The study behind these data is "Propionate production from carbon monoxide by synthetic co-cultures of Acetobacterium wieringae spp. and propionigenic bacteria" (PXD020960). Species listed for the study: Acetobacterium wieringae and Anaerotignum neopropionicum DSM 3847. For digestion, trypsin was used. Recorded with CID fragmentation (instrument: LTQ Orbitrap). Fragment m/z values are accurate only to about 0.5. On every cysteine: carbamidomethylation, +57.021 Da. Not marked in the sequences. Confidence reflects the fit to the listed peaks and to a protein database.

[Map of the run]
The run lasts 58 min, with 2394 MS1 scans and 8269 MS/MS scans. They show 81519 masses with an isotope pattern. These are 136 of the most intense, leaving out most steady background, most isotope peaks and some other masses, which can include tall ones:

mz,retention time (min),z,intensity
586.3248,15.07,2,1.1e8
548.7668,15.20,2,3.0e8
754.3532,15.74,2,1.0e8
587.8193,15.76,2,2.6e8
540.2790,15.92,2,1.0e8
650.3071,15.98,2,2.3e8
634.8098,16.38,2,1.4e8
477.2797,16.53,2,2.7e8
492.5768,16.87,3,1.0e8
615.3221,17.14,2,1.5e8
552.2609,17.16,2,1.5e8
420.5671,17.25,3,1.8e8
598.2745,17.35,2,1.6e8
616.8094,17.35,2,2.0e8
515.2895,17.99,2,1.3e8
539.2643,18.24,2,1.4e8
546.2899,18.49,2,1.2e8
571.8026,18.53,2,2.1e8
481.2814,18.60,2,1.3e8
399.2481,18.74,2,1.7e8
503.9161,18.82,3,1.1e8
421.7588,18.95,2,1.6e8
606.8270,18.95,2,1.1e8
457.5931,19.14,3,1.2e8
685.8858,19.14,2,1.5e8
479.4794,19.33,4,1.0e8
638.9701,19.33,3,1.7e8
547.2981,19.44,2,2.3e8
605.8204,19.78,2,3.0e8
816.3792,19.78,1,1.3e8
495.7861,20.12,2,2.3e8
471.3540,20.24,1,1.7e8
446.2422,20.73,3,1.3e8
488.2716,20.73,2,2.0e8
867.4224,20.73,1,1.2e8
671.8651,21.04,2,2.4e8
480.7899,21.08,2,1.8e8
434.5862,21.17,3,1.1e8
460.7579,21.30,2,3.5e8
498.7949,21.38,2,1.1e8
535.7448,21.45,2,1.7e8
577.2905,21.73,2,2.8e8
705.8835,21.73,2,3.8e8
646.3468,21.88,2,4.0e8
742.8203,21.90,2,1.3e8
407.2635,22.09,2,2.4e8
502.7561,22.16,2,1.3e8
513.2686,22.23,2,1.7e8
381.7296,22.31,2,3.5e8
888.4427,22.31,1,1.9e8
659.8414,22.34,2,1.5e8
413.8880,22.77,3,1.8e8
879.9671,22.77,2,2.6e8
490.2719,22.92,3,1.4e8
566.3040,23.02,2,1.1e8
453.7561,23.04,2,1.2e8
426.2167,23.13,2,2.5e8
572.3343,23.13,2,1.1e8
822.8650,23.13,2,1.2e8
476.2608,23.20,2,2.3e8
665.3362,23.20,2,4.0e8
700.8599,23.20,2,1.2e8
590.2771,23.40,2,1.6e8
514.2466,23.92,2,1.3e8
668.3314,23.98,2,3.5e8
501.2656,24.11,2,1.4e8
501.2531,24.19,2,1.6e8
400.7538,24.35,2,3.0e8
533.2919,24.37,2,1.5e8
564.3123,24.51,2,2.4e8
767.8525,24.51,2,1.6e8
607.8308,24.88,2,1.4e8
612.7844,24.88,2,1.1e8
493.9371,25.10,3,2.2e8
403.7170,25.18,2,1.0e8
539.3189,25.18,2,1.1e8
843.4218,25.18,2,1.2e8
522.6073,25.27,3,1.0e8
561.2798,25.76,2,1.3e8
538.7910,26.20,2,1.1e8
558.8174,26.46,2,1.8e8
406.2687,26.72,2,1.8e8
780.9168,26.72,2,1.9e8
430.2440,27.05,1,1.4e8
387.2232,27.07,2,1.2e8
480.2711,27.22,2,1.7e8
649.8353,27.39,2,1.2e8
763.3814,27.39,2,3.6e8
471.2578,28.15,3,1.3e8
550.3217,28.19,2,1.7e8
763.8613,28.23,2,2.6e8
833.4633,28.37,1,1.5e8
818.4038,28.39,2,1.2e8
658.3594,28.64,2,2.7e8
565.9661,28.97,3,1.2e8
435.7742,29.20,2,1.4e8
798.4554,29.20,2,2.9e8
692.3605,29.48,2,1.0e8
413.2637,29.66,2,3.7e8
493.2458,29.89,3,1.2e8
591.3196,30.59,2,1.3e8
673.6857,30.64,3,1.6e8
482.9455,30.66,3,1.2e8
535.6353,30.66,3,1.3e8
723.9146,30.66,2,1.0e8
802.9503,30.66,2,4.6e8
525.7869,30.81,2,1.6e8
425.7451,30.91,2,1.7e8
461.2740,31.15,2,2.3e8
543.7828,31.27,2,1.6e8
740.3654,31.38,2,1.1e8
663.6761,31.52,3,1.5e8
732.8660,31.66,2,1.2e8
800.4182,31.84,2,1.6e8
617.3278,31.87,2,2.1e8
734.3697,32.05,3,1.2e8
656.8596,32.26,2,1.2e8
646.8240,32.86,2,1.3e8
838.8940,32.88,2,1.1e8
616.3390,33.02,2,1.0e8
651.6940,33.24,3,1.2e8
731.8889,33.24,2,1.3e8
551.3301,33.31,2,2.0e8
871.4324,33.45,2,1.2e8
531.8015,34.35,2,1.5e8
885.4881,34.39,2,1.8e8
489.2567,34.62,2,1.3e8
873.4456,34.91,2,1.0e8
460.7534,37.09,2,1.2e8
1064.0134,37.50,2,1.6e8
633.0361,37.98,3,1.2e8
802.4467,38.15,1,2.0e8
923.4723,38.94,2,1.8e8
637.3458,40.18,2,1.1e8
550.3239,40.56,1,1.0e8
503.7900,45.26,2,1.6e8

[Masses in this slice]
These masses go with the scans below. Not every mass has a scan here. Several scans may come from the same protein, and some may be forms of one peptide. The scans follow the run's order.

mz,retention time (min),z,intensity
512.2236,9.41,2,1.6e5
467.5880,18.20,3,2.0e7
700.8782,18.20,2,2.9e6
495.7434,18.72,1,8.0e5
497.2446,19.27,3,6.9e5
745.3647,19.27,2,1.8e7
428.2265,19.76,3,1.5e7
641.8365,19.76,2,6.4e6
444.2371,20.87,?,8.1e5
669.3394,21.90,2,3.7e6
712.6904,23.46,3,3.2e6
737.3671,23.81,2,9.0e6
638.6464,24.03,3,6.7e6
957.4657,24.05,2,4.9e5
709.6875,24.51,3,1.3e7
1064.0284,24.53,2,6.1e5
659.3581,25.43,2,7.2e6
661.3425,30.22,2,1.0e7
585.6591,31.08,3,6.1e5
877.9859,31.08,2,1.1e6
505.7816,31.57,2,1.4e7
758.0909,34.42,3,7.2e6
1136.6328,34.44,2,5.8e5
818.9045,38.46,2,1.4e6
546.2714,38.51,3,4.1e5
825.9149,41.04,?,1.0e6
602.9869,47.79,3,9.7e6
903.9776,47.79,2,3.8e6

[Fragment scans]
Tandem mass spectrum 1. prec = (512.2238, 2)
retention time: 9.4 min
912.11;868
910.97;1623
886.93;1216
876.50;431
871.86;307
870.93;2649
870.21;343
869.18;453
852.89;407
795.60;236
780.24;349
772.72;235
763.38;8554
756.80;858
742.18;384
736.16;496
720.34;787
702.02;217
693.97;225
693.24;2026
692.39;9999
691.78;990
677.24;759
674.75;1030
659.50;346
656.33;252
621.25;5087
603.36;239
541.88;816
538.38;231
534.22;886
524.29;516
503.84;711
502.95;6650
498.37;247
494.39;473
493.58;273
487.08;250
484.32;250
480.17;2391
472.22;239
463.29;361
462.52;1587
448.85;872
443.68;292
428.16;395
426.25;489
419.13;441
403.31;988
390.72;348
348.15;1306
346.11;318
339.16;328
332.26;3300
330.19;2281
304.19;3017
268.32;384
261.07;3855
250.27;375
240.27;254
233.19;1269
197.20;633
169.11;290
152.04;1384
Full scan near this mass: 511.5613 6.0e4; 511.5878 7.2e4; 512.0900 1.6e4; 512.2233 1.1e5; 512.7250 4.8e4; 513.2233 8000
Likeliest peptide: M[Oxidation]LAASDDER
ID confidence: 99%
Annotation: a2 = 233.19 | b2 = 261.07 | y2 or a3 = 304.19 | b3 = 332.26 | b4 = 403.31 | y3 = 419.13 | b5-H2O = 472.22 | precursor-H2O++ = 502.95 | y4 = 534.22 | y5-H2O = 603.36 | y5 = 621.25 | y6 = 692.39 | y6 isotope = 693.24 | b7 = 720.34 | y7 = 763.38 | y8 = 876.50

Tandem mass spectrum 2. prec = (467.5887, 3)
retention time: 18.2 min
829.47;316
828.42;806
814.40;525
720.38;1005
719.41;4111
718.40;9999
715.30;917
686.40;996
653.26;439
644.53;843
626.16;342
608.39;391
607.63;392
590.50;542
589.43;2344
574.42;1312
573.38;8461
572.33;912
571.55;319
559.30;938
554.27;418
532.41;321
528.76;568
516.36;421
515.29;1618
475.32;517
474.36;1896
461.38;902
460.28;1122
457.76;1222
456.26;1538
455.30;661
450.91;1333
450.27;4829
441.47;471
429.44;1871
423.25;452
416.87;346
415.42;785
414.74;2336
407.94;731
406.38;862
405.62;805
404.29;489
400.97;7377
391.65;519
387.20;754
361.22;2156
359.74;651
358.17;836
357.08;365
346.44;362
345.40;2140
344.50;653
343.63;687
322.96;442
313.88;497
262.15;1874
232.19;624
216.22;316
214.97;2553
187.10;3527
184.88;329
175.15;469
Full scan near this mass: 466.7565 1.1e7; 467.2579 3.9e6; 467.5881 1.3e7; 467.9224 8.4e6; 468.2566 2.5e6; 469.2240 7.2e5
Likeliest peptide: DRDKEAIVEIGR
ID confidence: 99%
Annotation: y1 = 175.15 | y2 = 232.19 | y3 = 345.40 | b6++ = 358.17 | b3 = 387.20 | b7++ = 414.74 | y11+++ = 429.44 | y4-H2O = 456.26 | y4 = 474.36 | y4 isotope = 475.32 | b4 = 515.29 | b4 isotope = 516.36 | b9++ = 528.76 | y5 = 573.38 | y5 isotope = 574.42 | y6 = 686.40 | b6 = 715.30 | b7 = 828.42 | b7 isotope = 829.47

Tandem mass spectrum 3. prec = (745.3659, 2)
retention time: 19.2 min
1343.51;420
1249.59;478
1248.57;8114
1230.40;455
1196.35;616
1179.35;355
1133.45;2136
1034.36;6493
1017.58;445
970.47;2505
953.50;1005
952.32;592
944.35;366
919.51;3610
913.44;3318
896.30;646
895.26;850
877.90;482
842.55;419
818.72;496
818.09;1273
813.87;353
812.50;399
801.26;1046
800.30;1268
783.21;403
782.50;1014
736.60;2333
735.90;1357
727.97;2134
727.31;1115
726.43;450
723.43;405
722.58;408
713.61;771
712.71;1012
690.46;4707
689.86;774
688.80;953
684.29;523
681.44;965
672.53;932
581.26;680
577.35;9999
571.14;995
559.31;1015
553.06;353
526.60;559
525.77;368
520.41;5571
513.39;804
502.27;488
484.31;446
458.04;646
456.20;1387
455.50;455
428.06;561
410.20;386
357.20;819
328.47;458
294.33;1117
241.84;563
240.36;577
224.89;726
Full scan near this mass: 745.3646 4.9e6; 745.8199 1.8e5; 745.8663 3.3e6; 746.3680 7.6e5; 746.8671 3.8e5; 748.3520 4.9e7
Likeliest peptide: LQDVDTQLGPEM[Oxidation]K
ID confidence: 99%
Annotation: y2 = 294.33 | b3 = 357.20 | b4 = 456.20 | y4-H2O = 502.27 | y4 = 520.41 | y5-H2O = 559.31 | b5 = 571.14 | y5 = 577.35 | y12++ = 688.80 | y6 = 690.46 | precursor-H2O++ = 736.60 | b7-H2O = 782.50 | b7-NH3 = 783.21 | b7 = 800.30 | b8-H2O = 895.26 | b8 = 913.44 | y8 = 919.51 | b9-H2O = 952.32 | b9-NH3 = 953.50 | b9 = 970.47 | y9-NH3 = 1017.58 | y9 = 1034.36 | y10 = 1133.45 | y11-H2O = 1230.40 | y11 = 1248.57 | y11 isotope = 1249.59 | b12 = 1343.51

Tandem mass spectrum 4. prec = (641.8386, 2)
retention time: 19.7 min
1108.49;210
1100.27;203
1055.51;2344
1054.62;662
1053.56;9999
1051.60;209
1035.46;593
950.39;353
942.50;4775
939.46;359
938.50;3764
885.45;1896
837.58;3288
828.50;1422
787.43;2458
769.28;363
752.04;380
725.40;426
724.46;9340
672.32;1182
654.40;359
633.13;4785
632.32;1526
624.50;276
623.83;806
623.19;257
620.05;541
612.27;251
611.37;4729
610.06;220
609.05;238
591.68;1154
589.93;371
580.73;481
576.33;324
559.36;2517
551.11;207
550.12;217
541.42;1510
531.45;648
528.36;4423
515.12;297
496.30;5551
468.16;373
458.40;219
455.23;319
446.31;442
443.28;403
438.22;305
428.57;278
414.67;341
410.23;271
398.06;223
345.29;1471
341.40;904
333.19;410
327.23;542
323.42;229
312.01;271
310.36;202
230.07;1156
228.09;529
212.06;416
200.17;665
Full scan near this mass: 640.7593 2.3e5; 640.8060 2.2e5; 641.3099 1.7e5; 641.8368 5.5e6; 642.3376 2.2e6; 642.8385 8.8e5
Likeliest peptide: TKDTIIDYTGR
ID confidence: 99%
Annotation: b2 = 230.07 | b3-H2O = 327.23 | y3 = 333.19 | b3 = 345.29 | b4 = 446.31 | y4 = 496.30 | b5-H2O = 541.42 | b5 = 559.36 | y10++ = 591.68 | y5 = 611.37 | y5 isotope = 612.27 | precursor-H2O++ = 633.13 | b6-H2O = 654.40 | b6 = 672.32 | y6 = 724.46 | y6 isotope = 725.40 | b7 = 787.43 | y7 = 837.58 | y8 = 938.50 | y8 isotope = 939.46 | b8 = 950.39 | y9-H2O = 1035.46 | b9 = 1051.60 | y9 = 1053.56 | y9 isotope = 1054.62 | b10 = 1108.49

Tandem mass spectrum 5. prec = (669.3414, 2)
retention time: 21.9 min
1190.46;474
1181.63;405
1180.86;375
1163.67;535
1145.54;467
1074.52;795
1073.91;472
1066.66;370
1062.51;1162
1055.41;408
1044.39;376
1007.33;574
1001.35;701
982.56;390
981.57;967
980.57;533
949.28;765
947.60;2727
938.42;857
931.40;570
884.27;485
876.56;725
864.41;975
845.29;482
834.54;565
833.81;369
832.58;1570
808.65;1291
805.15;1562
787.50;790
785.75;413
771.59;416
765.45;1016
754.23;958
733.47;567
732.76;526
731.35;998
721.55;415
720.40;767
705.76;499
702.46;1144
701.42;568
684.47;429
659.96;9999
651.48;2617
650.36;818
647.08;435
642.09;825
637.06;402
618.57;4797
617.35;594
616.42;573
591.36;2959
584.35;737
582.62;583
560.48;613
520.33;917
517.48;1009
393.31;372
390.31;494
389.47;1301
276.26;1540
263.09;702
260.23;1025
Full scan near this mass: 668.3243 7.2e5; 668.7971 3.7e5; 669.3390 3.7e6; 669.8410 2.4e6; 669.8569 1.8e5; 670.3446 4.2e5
Likeliest peptide: GVSM[Oxidation]DTITQITR
ID confidence: 99%
Annotation: y2 = 276.26 | y3 = 389.47 | y4 = 517.48 | y10++ = 591.36 | y5 = 618.57 | precursor-H2O++ = 659.96 | b7-H2O = 702.46 | b7 = 720.40 | b7 isotope = 721.55 | y6 = 731.35 | y7 = 832.58 | b9-H2O = 931.40 | y8 = 947.60 | b10 = 1062.51 | b11-H2O = 1145.54 | y10 = 1181.63

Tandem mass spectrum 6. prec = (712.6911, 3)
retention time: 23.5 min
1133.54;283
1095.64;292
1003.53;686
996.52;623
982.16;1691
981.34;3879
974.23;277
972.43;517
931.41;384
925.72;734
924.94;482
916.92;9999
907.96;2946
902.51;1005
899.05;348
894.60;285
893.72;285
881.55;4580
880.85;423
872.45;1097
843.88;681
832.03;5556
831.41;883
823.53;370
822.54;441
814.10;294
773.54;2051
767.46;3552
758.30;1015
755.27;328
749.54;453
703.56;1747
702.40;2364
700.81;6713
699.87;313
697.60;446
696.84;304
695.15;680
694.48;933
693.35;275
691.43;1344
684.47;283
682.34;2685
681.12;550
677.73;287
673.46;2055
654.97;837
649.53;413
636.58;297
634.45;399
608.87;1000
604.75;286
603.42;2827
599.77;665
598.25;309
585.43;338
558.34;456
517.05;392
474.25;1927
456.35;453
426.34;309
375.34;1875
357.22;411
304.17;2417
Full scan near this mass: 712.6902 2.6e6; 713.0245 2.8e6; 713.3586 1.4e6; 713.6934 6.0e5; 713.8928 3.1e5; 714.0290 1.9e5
Likeliest peptide: RPQGETVYTTTEAVEVAER
ID confidence: 99%
Annotation: y2 = 304.17 | y3-H2O = 357.22 | y3 = 375.34 | y4-H2O = 456.35 | y4 = 474.25 | b9++ = 517.05 | y5-H2O = 585.43 | y5 or y11++ = 603.42 | b11-H2O++ = 608.87 | b12-H2O++ = 673.46 | b12++ = 682.34 | y6-H2O = 684.47 | y6 = 702.40 | b14++ = 767.46 | y7 = 773.54 | b15++ = 832.03 | b16-H2O++ = 872.45 | b16++ = 881.55 | y8 = 902.51 | b17-H2O++ = 907.96 | b17++ = 916.92 | b8 = 931.41 | b18++ = 981.34 | y9 = 1003.53 | b10 = 1133.54

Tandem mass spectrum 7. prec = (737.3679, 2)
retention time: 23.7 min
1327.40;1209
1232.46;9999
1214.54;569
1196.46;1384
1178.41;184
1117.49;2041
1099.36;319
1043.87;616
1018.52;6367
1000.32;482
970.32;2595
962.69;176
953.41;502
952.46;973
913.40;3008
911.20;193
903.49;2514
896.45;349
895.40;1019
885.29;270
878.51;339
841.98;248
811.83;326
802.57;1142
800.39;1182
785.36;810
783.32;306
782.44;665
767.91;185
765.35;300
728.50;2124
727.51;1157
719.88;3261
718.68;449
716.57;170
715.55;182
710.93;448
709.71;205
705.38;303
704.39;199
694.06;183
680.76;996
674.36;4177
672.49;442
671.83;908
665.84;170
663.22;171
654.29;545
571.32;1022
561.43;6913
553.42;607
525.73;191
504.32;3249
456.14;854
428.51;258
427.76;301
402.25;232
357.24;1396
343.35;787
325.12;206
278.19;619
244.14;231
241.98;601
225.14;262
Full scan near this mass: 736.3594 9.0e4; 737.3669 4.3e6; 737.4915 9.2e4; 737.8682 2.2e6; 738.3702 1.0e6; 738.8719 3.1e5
Against scan 3, this peptide measures about 16.00 Da lighter. The peaks in common include scan 3's b3, b4, b5, b7, b8 and b9. Moved by the same mass: scan 3's b12 to 1327.40, y2 to 278.19, y4 to 504.32, y5 to 561.43, y6 to 674.36.
Likeliest peptide: LQDVDTQLGPEMK
ID confidence: 99%
Annotation: b2-NH3 = 225.14 | b2 = 241.98 | y2 = 278.19 | b3 = 357.24 | b4 = 456.14 | y4 = 504.32 | b5-H2O = 553.42 | y5 = 561.43 | b5 = 571.32 | b6-H2O = 654.29 | y12-H2O++ = 671.83 | y6 = 674.36 | y12++ = 680.76 | precursor-H2O++ = 728.50 | b7-H2O = 782.44 | y7-NH3 = 785.36 | b7 = 800.39 | y7 = 802.57 | b8-H2O = 895.40 | y8 = 903.49 | b8 = 913.40 | b9-H2O = 952.46 | b9 = 970.32 | y9 = 1018.52 | y10 = 1117.49 | b11 = 1196.46 | y11-H2O = 1214.54 | y11 = 1232.46 | b12 = 1327.40

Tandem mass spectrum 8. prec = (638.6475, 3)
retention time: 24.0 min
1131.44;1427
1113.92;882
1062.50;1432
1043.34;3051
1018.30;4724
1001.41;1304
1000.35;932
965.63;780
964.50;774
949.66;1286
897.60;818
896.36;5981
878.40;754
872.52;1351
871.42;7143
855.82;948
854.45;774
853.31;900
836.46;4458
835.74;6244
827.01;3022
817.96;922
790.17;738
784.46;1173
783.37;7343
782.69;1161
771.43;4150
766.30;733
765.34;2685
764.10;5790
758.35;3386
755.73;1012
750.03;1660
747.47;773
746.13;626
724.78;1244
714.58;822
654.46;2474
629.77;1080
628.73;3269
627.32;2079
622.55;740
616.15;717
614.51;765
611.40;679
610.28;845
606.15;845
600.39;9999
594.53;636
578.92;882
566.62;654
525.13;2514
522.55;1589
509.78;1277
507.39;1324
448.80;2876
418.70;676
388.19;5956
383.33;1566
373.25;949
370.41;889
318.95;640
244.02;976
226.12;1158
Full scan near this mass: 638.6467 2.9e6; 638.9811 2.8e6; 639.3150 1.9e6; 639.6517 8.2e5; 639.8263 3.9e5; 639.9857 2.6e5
Likeliest peptide: DKENEAALFIEEHPSGK
ID confidence: 99%
Annotation: b2-H2O = 226.12 | b2 or b4++ = 244.02 | b3 = 373.25 | y4 = 388.19 | y8++ = 448.80 | b9++ or b13+++ = 509.78 | y9++ = 522.55 | y5 = 525.13 | b10++ = 566.62 | y10++ = 578.92 | y16+++ = 600.39 | y11++ = 614.51 | b5 = 616.15 | y6 = 654.46 | y13++ = 714.58 | b7 = 758.35 | b13++ = 764.10 | y14++ = 771.43 | y7 = 783.37 | y7 isotope = 784.46 | y15++ = 835.74 | b8-H2O = 853.31 | b15++ = 855.82 | b8 = 871.42 | b8 isotope = 872.52 | y8-H2O = 878.40 | y8 = 896.36 | b9-H2O = 1000.35 | b9 = 1018.30 | y9 = 1043.34 | b10 = 1131.44

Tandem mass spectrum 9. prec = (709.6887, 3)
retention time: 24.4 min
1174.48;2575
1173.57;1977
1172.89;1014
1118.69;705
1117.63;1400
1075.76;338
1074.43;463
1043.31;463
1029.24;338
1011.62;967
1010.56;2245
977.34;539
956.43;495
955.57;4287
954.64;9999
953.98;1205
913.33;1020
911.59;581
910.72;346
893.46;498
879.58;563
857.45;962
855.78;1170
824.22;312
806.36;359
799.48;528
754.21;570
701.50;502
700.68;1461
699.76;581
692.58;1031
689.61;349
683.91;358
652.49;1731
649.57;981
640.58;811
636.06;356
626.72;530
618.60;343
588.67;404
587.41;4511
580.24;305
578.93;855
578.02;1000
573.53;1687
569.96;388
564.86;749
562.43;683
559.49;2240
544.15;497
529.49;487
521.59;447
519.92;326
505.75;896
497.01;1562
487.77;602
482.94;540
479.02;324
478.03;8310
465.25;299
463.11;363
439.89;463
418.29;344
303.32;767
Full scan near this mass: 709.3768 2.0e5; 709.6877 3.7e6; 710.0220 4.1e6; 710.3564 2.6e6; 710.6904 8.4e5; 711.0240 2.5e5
Likeliest peptide: AGVHSGDSISVYPPQTLDQR
ID confidence: 90%
Annotation: y2 = 303.32 | y3 = 418.29 | y8++ = 478.03 | b11-H2O++ = 497.01 | b11++ = 505.75 | y9++ = 559.49 | b12++ = 587.41 | b13++ = 636.06 | y11++ = 652.49 | b17++ = 855.78 | y7 = 857.45 | b10-H2O = 893.46 | b10 = 911.59 | b18++ = 913.33 | y8 = 954.64 | y8 isotope = 955.57 | b11 = 1010.56 | b11 isotope = 1011.62 | y9 = 1117.63 | y9 isotope = 1118.69 | b12 = 1173.57

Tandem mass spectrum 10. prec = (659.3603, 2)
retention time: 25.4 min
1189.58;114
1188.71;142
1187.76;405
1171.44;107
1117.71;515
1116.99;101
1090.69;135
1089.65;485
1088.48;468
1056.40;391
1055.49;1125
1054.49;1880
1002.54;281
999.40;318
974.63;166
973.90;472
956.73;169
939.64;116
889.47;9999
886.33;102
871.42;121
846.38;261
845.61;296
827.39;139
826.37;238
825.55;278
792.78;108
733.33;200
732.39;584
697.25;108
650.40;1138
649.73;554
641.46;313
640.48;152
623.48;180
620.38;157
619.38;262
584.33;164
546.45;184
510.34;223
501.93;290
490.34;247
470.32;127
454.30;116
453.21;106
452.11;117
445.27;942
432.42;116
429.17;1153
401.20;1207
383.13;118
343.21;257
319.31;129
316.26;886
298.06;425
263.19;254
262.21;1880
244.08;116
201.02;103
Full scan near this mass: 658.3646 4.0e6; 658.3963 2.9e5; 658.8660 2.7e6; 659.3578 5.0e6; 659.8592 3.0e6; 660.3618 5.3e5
Likeliest peptide: VTDIPM[Oxidation]VNIATK
ID confidence: 99%
Annotation: b3-H2O = 298.06 | b3 = 316.26 | a4 = 401.20 | b4 = 429.17 | y8++ = 445.27 | y9++ = 501.93 | precursor-H2O++ = 650.40 | y8 = 889.47 | b9 = 999.40 | y9 = 1002.54 | y10 = 1117.71

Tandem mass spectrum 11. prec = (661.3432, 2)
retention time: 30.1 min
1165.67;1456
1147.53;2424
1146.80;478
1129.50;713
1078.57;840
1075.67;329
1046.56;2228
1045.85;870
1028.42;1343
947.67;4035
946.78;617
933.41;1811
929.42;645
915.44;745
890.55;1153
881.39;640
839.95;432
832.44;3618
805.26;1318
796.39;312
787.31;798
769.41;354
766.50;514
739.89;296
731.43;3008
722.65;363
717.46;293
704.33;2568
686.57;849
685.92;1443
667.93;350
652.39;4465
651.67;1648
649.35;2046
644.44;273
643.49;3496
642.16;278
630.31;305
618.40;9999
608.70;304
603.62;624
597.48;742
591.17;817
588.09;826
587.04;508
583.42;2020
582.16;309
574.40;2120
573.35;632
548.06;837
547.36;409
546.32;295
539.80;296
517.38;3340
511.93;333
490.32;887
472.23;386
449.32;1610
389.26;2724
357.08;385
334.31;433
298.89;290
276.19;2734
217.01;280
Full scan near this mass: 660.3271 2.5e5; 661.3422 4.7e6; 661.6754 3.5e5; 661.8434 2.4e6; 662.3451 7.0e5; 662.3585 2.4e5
Against scan 5, this peptide measures about 16.00 Da lighter. Recurring here: that scan's y2, y3, y4, y5, y6, y7 and y8. Shifted by that mass, divided by the ion's charge: scan 5's b7 to 704.33, b10 to 1046.56, y10 to 1165.67, y10++ to 583.42.
Likeliest peptide: GVSMDTITQITR
ID confidence: 99%
Annotation: y2 = 276.19 | b4-H2O = 357.08 | y3 = 389.26 | b5-H2O = 472.23 | b5 = 490.32 | y4 = 517.38 | y9++ = 539.80 | b6-H2O = 573.35 | y10++ = 583.42 | b6 = 591.17 | y5 = 618.40 | precursor-H2O++ = 652.39 | b7 = 704.33 | y6 = 731.43 | b8-H2O = 787.31 | b8 = 805.26 | y7 = 832.44 | b9-H2O = 915.44 | y8-H2O = 929.42 | b9 = 933.41 | y8 = 947.67 | b10 = 1046.56 | y9 = 1078.57 | b11-H2O = 1129.50 | b11 = 1147.53 | y10 = 1165.67

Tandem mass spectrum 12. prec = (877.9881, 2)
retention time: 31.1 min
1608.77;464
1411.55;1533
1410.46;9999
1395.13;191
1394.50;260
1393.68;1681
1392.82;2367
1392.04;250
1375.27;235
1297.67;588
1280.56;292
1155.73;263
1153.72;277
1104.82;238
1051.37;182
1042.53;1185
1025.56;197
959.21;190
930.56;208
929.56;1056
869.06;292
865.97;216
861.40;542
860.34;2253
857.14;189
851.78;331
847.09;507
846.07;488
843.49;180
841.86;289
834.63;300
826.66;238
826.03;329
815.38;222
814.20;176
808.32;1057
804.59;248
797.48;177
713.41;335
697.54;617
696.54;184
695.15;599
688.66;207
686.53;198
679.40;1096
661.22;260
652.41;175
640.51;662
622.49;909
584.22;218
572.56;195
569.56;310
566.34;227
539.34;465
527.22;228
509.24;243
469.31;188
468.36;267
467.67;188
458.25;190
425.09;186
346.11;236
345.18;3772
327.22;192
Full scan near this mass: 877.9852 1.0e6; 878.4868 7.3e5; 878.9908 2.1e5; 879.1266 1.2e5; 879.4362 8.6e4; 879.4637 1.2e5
Likeliest peptide: GTVGTALILNENNIPTK
ID confidence: 99%
Annotation: y3-H2O = 327.22 | y3 = 345.18 | y4 = 458.25 | b8 = 713.41 | b9-H2O = 808.32 | y7 = 815.38 | precursor-H2O++ = 869.06 | y8 = 929.56 | y8 isotope = 930.56 | y9 = 1042.53 | b13-NH3 = 1280.56 | b13 = 1297.67 | b14-H2O = 1392.82 | b16 = 1608.77

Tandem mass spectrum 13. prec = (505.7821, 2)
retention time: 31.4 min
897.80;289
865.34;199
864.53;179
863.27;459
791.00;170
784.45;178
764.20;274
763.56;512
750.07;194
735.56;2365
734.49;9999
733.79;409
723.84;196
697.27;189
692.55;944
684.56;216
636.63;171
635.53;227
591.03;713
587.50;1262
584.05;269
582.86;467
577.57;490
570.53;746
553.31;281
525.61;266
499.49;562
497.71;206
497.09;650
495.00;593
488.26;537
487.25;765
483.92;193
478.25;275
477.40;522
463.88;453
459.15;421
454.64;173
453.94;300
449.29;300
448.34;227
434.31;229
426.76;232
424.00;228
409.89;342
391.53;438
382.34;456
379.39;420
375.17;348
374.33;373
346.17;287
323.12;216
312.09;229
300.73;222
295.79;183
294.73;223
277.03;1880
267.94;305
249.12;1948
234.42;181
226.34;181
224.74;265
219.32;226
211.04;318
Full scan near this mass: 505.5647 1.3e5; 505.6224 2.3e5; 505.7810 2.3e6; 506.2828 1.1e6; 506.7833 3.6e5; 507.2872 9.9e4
Likeliest peptide: LYFEPLTK
ID confidence: 80%
Annotation: a2 = 249.12 | b2 = 277.03 | b4 = 553.31 | y5 = 587.50 | y6 = 734.49 | y6 isotope = 735.56 | b6 = 763.56 | b7 = 864.53

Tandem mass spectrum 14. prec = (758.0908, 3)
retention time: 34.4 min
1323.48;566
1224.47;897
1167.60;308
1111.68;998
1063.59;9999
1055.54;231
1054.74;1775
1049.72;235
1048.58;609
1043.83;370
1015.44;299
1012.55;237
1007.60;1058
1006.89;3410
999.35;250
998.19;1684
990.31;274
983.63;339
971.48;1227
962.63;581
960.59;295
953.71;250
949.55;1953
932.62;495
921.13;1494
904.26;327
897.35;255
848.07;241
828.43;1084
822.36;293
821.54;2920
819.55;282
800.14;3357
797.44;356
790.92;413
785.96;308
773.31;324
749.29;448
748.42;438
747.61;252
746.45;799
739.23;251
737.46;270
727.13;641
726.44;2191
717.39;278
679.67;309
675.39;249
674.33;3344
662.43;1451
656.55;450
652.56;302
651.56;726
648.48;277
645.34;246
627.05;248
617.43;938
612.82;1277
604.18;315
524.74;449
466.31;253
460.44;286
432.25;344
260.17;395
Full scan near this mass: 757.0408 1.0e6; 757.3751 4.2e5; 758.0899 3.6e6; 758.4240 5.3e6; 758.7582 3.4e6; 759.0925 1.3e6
Likeliest peptide: SVVETEKPIGAIVQFGGQTAIK
ID confidence: 99%
Annotation: y2 = 260.17 | y4 = 432.25 | b12++ = 612.82 | y6 = 617.43 | b13++ = 662.43 | y7 = 674.33 | y7 isotope = 675.39 | b14++ = 726.44 | b7 = 773.31 | b15++ = 800.14 | y8 = 821.54 | y8 isotope = 822.36 | b16++ = 828.43 | b18++ = 921.13 | y9 = 949.55 | b19++ = 971.48 | b9 = 983.63 | b20-H2O++ = 998.19 | b20++ = 1006.89 | y20++ = 1043.83 | y10 = 1048.58 | y10 isotope = 1049.72 | b21-H2O++ = 1054.74 | b21++ = 1063.59 | b11 = 1111.68 | b12 = 1224.47

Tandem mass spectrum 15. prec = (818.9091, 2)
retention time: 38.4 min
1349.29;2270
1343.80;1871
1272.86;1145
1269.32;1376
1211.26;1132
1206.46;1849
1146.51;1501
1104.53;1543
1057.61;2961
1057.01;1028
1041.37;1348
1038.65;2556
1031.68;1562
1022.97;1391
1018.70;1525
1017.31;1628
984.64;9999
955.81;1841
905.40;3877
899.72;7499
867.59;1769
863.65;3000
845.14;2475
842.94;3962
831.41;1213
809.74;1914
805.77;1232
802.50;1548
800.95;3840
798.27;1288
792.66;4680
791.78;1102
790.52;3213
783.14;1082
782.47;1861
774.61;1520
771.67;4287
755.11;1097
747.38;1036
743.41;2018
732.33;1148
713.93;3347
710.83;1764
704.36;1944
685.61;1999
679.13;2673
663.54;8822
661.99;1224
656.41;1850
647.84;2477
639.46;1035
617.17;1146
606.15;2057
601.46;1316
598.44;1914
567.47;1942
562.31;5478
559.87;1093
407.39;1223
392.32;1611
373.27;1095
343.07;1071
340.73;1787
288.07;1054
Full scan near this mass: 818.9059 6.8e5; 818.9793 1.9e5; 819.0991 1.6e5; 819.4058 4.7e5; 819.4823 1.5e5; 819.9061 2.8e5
Likeliest peptide: EVFDQLLETCNIR
ID confidence: 99%
Annotation: y2 = 288.07 | y4 = 562.31 | y5 = 663.54 | b6 = 732.33 | y6 = 792.66 | precursor-H2O++ = 809.74 | y7 = 905.40 | y8 = 1018.70 | b9-H2O = 1057.61 | y9 = 1146.51

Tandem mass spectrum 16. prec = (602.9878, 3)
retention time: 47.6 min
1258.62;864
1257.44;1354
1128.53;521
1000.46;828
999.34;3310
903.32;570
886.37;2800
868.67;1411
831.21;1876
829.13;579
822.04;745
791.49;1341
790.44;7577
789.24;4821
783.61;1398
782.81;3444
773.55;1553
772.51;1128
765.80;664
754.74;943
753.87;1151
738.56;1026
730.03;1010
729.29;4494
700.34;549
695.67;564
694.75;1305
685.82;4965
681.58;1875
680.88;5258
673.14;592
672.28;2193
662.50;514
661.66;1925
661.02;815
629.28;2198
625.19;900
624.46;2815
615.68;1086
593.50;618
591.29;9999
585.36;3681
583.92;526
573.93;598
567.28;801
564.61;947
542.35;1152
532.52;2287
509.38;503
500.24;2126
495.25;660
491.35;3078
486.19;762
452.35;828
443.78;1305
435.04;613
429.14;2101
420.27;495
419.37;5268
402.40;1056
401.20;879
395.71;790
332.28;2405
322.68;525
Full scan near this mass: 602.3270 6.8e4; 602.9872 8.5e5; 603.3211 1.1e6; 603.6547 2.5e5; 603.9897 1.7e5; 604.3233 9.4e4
Likeliest peptide: ELGFLDKTIEELSGQK
ID confidence: 99%
Annotation: y3 = 332.28 | b7++ or y4-NH3 = 402.40 | y4 = 419.37 | y4 isotope = 420.27 | y8++ = 452.35 | b9++ = 509.38 | y5 = 532.52 | b5-H2O = 542.35 | y10++ = 567.28 | b10++ = 573.93 | y11-H2O++ = 615.68 | y11++ = 624.46 | y6 = 661.66 | y6 isotope = 662.50 | y12++ = 680.88 | b13++ = 738.56 | y7-H2O = 772.51 | y7-NH3 = 773.55 | y14++ = 782.81 | y7 = 790.44 | y7 isotope = 791.49 | b15-H2O++ = 822.04 | b15++ = 831.21

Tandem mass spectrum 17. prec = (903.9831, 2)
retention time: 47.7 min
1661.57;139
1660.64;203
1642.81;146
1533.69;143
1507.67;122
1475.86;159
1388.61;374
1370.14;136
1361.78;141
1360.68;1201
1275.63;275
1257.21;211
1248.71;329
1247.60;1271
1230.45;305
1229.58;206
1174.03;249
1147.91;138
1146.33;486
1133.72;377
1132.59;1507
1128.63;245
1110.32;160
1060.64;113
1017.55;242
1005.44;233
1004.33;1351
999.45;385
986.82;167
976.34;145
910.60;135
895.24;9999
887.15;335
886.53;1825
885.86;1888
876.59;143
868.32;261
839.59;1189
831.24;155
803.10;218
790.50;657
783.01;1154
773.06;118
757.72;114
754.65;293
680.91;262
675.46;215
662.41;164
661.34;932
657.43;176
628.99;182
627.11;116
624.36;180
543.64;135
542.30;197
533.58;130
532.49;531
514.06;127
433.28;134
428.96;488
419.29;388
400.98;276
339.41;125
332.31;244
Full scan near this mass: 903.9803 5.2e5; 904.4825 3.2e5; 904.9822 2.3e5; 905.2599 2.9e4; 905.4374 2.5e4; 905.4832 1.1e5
Same neutral mass as scan 16, at another charge and at about the same time. The peaks in common include scan 16's y3, y6, y7, y12++ and y14++.
Likeliest peptide: ELGFLDKTIEELSGQK
ID confidence: 99%
Annotation: y3 = 332.31 | y6 = 661.34 | y6 isotope = 662.41 | b6 = 675.46 | y12++ = 680.91 | y13++ = 754.65 | y14++ = 783.01 | y7 = 790.50 | y15++ = 839.59 | b8-H2O = 886.53 | precursor-H2O++ = 895.24 | b9-H2O = 999.45 | y9 = 1004.33 | y9 isotope = 1005.44 | b9 = 1017.55 | b10-H2O = 1128.63 | y10 = 1132.59 | y10 isotope = 1133.72 | b10 = 1146.33 | y11-H2O = 1229.58 | y11-NH3 = 1230.45 | y11 = 1247.60 | y11 isotope = 1248.71 | b11 = 1275.63 | y12 = 1360.68 | y12 isotope = 1361.78 | b12 = 1388.61

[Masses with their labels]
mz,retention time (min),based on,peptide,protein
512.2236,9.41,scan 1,M[Oxidation]LAASDDER,carB
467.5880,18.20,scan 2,DRDKEAIVEIGR,carB
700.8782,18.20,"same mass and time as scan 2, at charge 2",DRDKEAIVEIGR,carB
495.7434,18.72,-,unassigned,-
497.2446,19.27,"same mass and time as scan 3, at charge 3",LQDVDTQLGPEM[Oxidation]K,carB
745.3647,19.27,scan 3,LQDVDTQLGPEM[Oxidation]K,carB
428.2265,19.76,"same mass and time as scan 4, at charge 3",TKDTIIDYTGR,carB
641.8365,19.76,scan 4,TKDTIIDYTGR,carB
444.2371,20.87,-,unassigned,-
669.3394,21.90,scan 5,GVSM[Oxidation]DTITQITR,carB
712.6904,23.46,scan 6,RPQGETVYTTTEAVEVAER,carB
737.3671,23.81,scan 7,LQDVDTQLGPEMK,carB
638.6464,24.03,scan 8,DKENEAALFIEEHPSGK,carB
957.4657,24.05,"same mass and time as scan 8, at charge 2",DKENEAALFIEEHPSGK,carB
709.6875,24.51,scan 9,AGVHSGDSISVYPPQTLDQR,carB
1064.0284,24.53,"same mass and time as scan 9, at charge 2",AGVHSGDSISVYPPQTLDQR,carB
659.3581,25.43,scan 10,VTDIPM[Oxidation]VNIATK,carB
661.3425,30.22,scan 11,GVSMDTITQITR,carB
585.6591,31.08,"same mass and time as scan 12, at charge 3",GTVGTALILNENNIPTK,carB
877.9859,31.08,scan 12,GTVGTALILNENNIPTK,carB
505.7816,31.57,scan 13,LYFEPLTK (uncertain),"carB, if the peptide is right"
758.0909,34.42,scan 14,SVVETEKPIGAIVQFGGQTAIK,carB
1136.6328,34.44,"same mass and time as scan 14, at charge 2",SVVETEKPIGAIVQFGGQTAIK,carB
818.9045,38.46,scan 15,EVFDQLLETCNIR,carB
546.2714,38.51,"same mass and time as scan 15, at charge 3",EVFDQLLETCNIR,carB
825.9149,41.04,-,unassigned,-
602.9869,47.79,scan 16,ELGFLDKTIEELSGQK,carB
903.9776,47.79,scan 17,ELGFLDKTIEELSGQK,carB

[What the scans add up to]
- Scans 1, 2, 3, 4, 5, 6, 7, 8, 9, 10, 11, 12, 14, 15, 16 and 17: 13 peptides of Carbamoyl phosphate synthase large chain (carB, A0A5D0WUA9). These scans cover residues 423-431, 442-453, 487-502, 535-551, 620-641, 668-699, 776-806, 847-858, 893-905, 944-955 and 966-982 of its 1066 residues. Scan 13 may belong here too.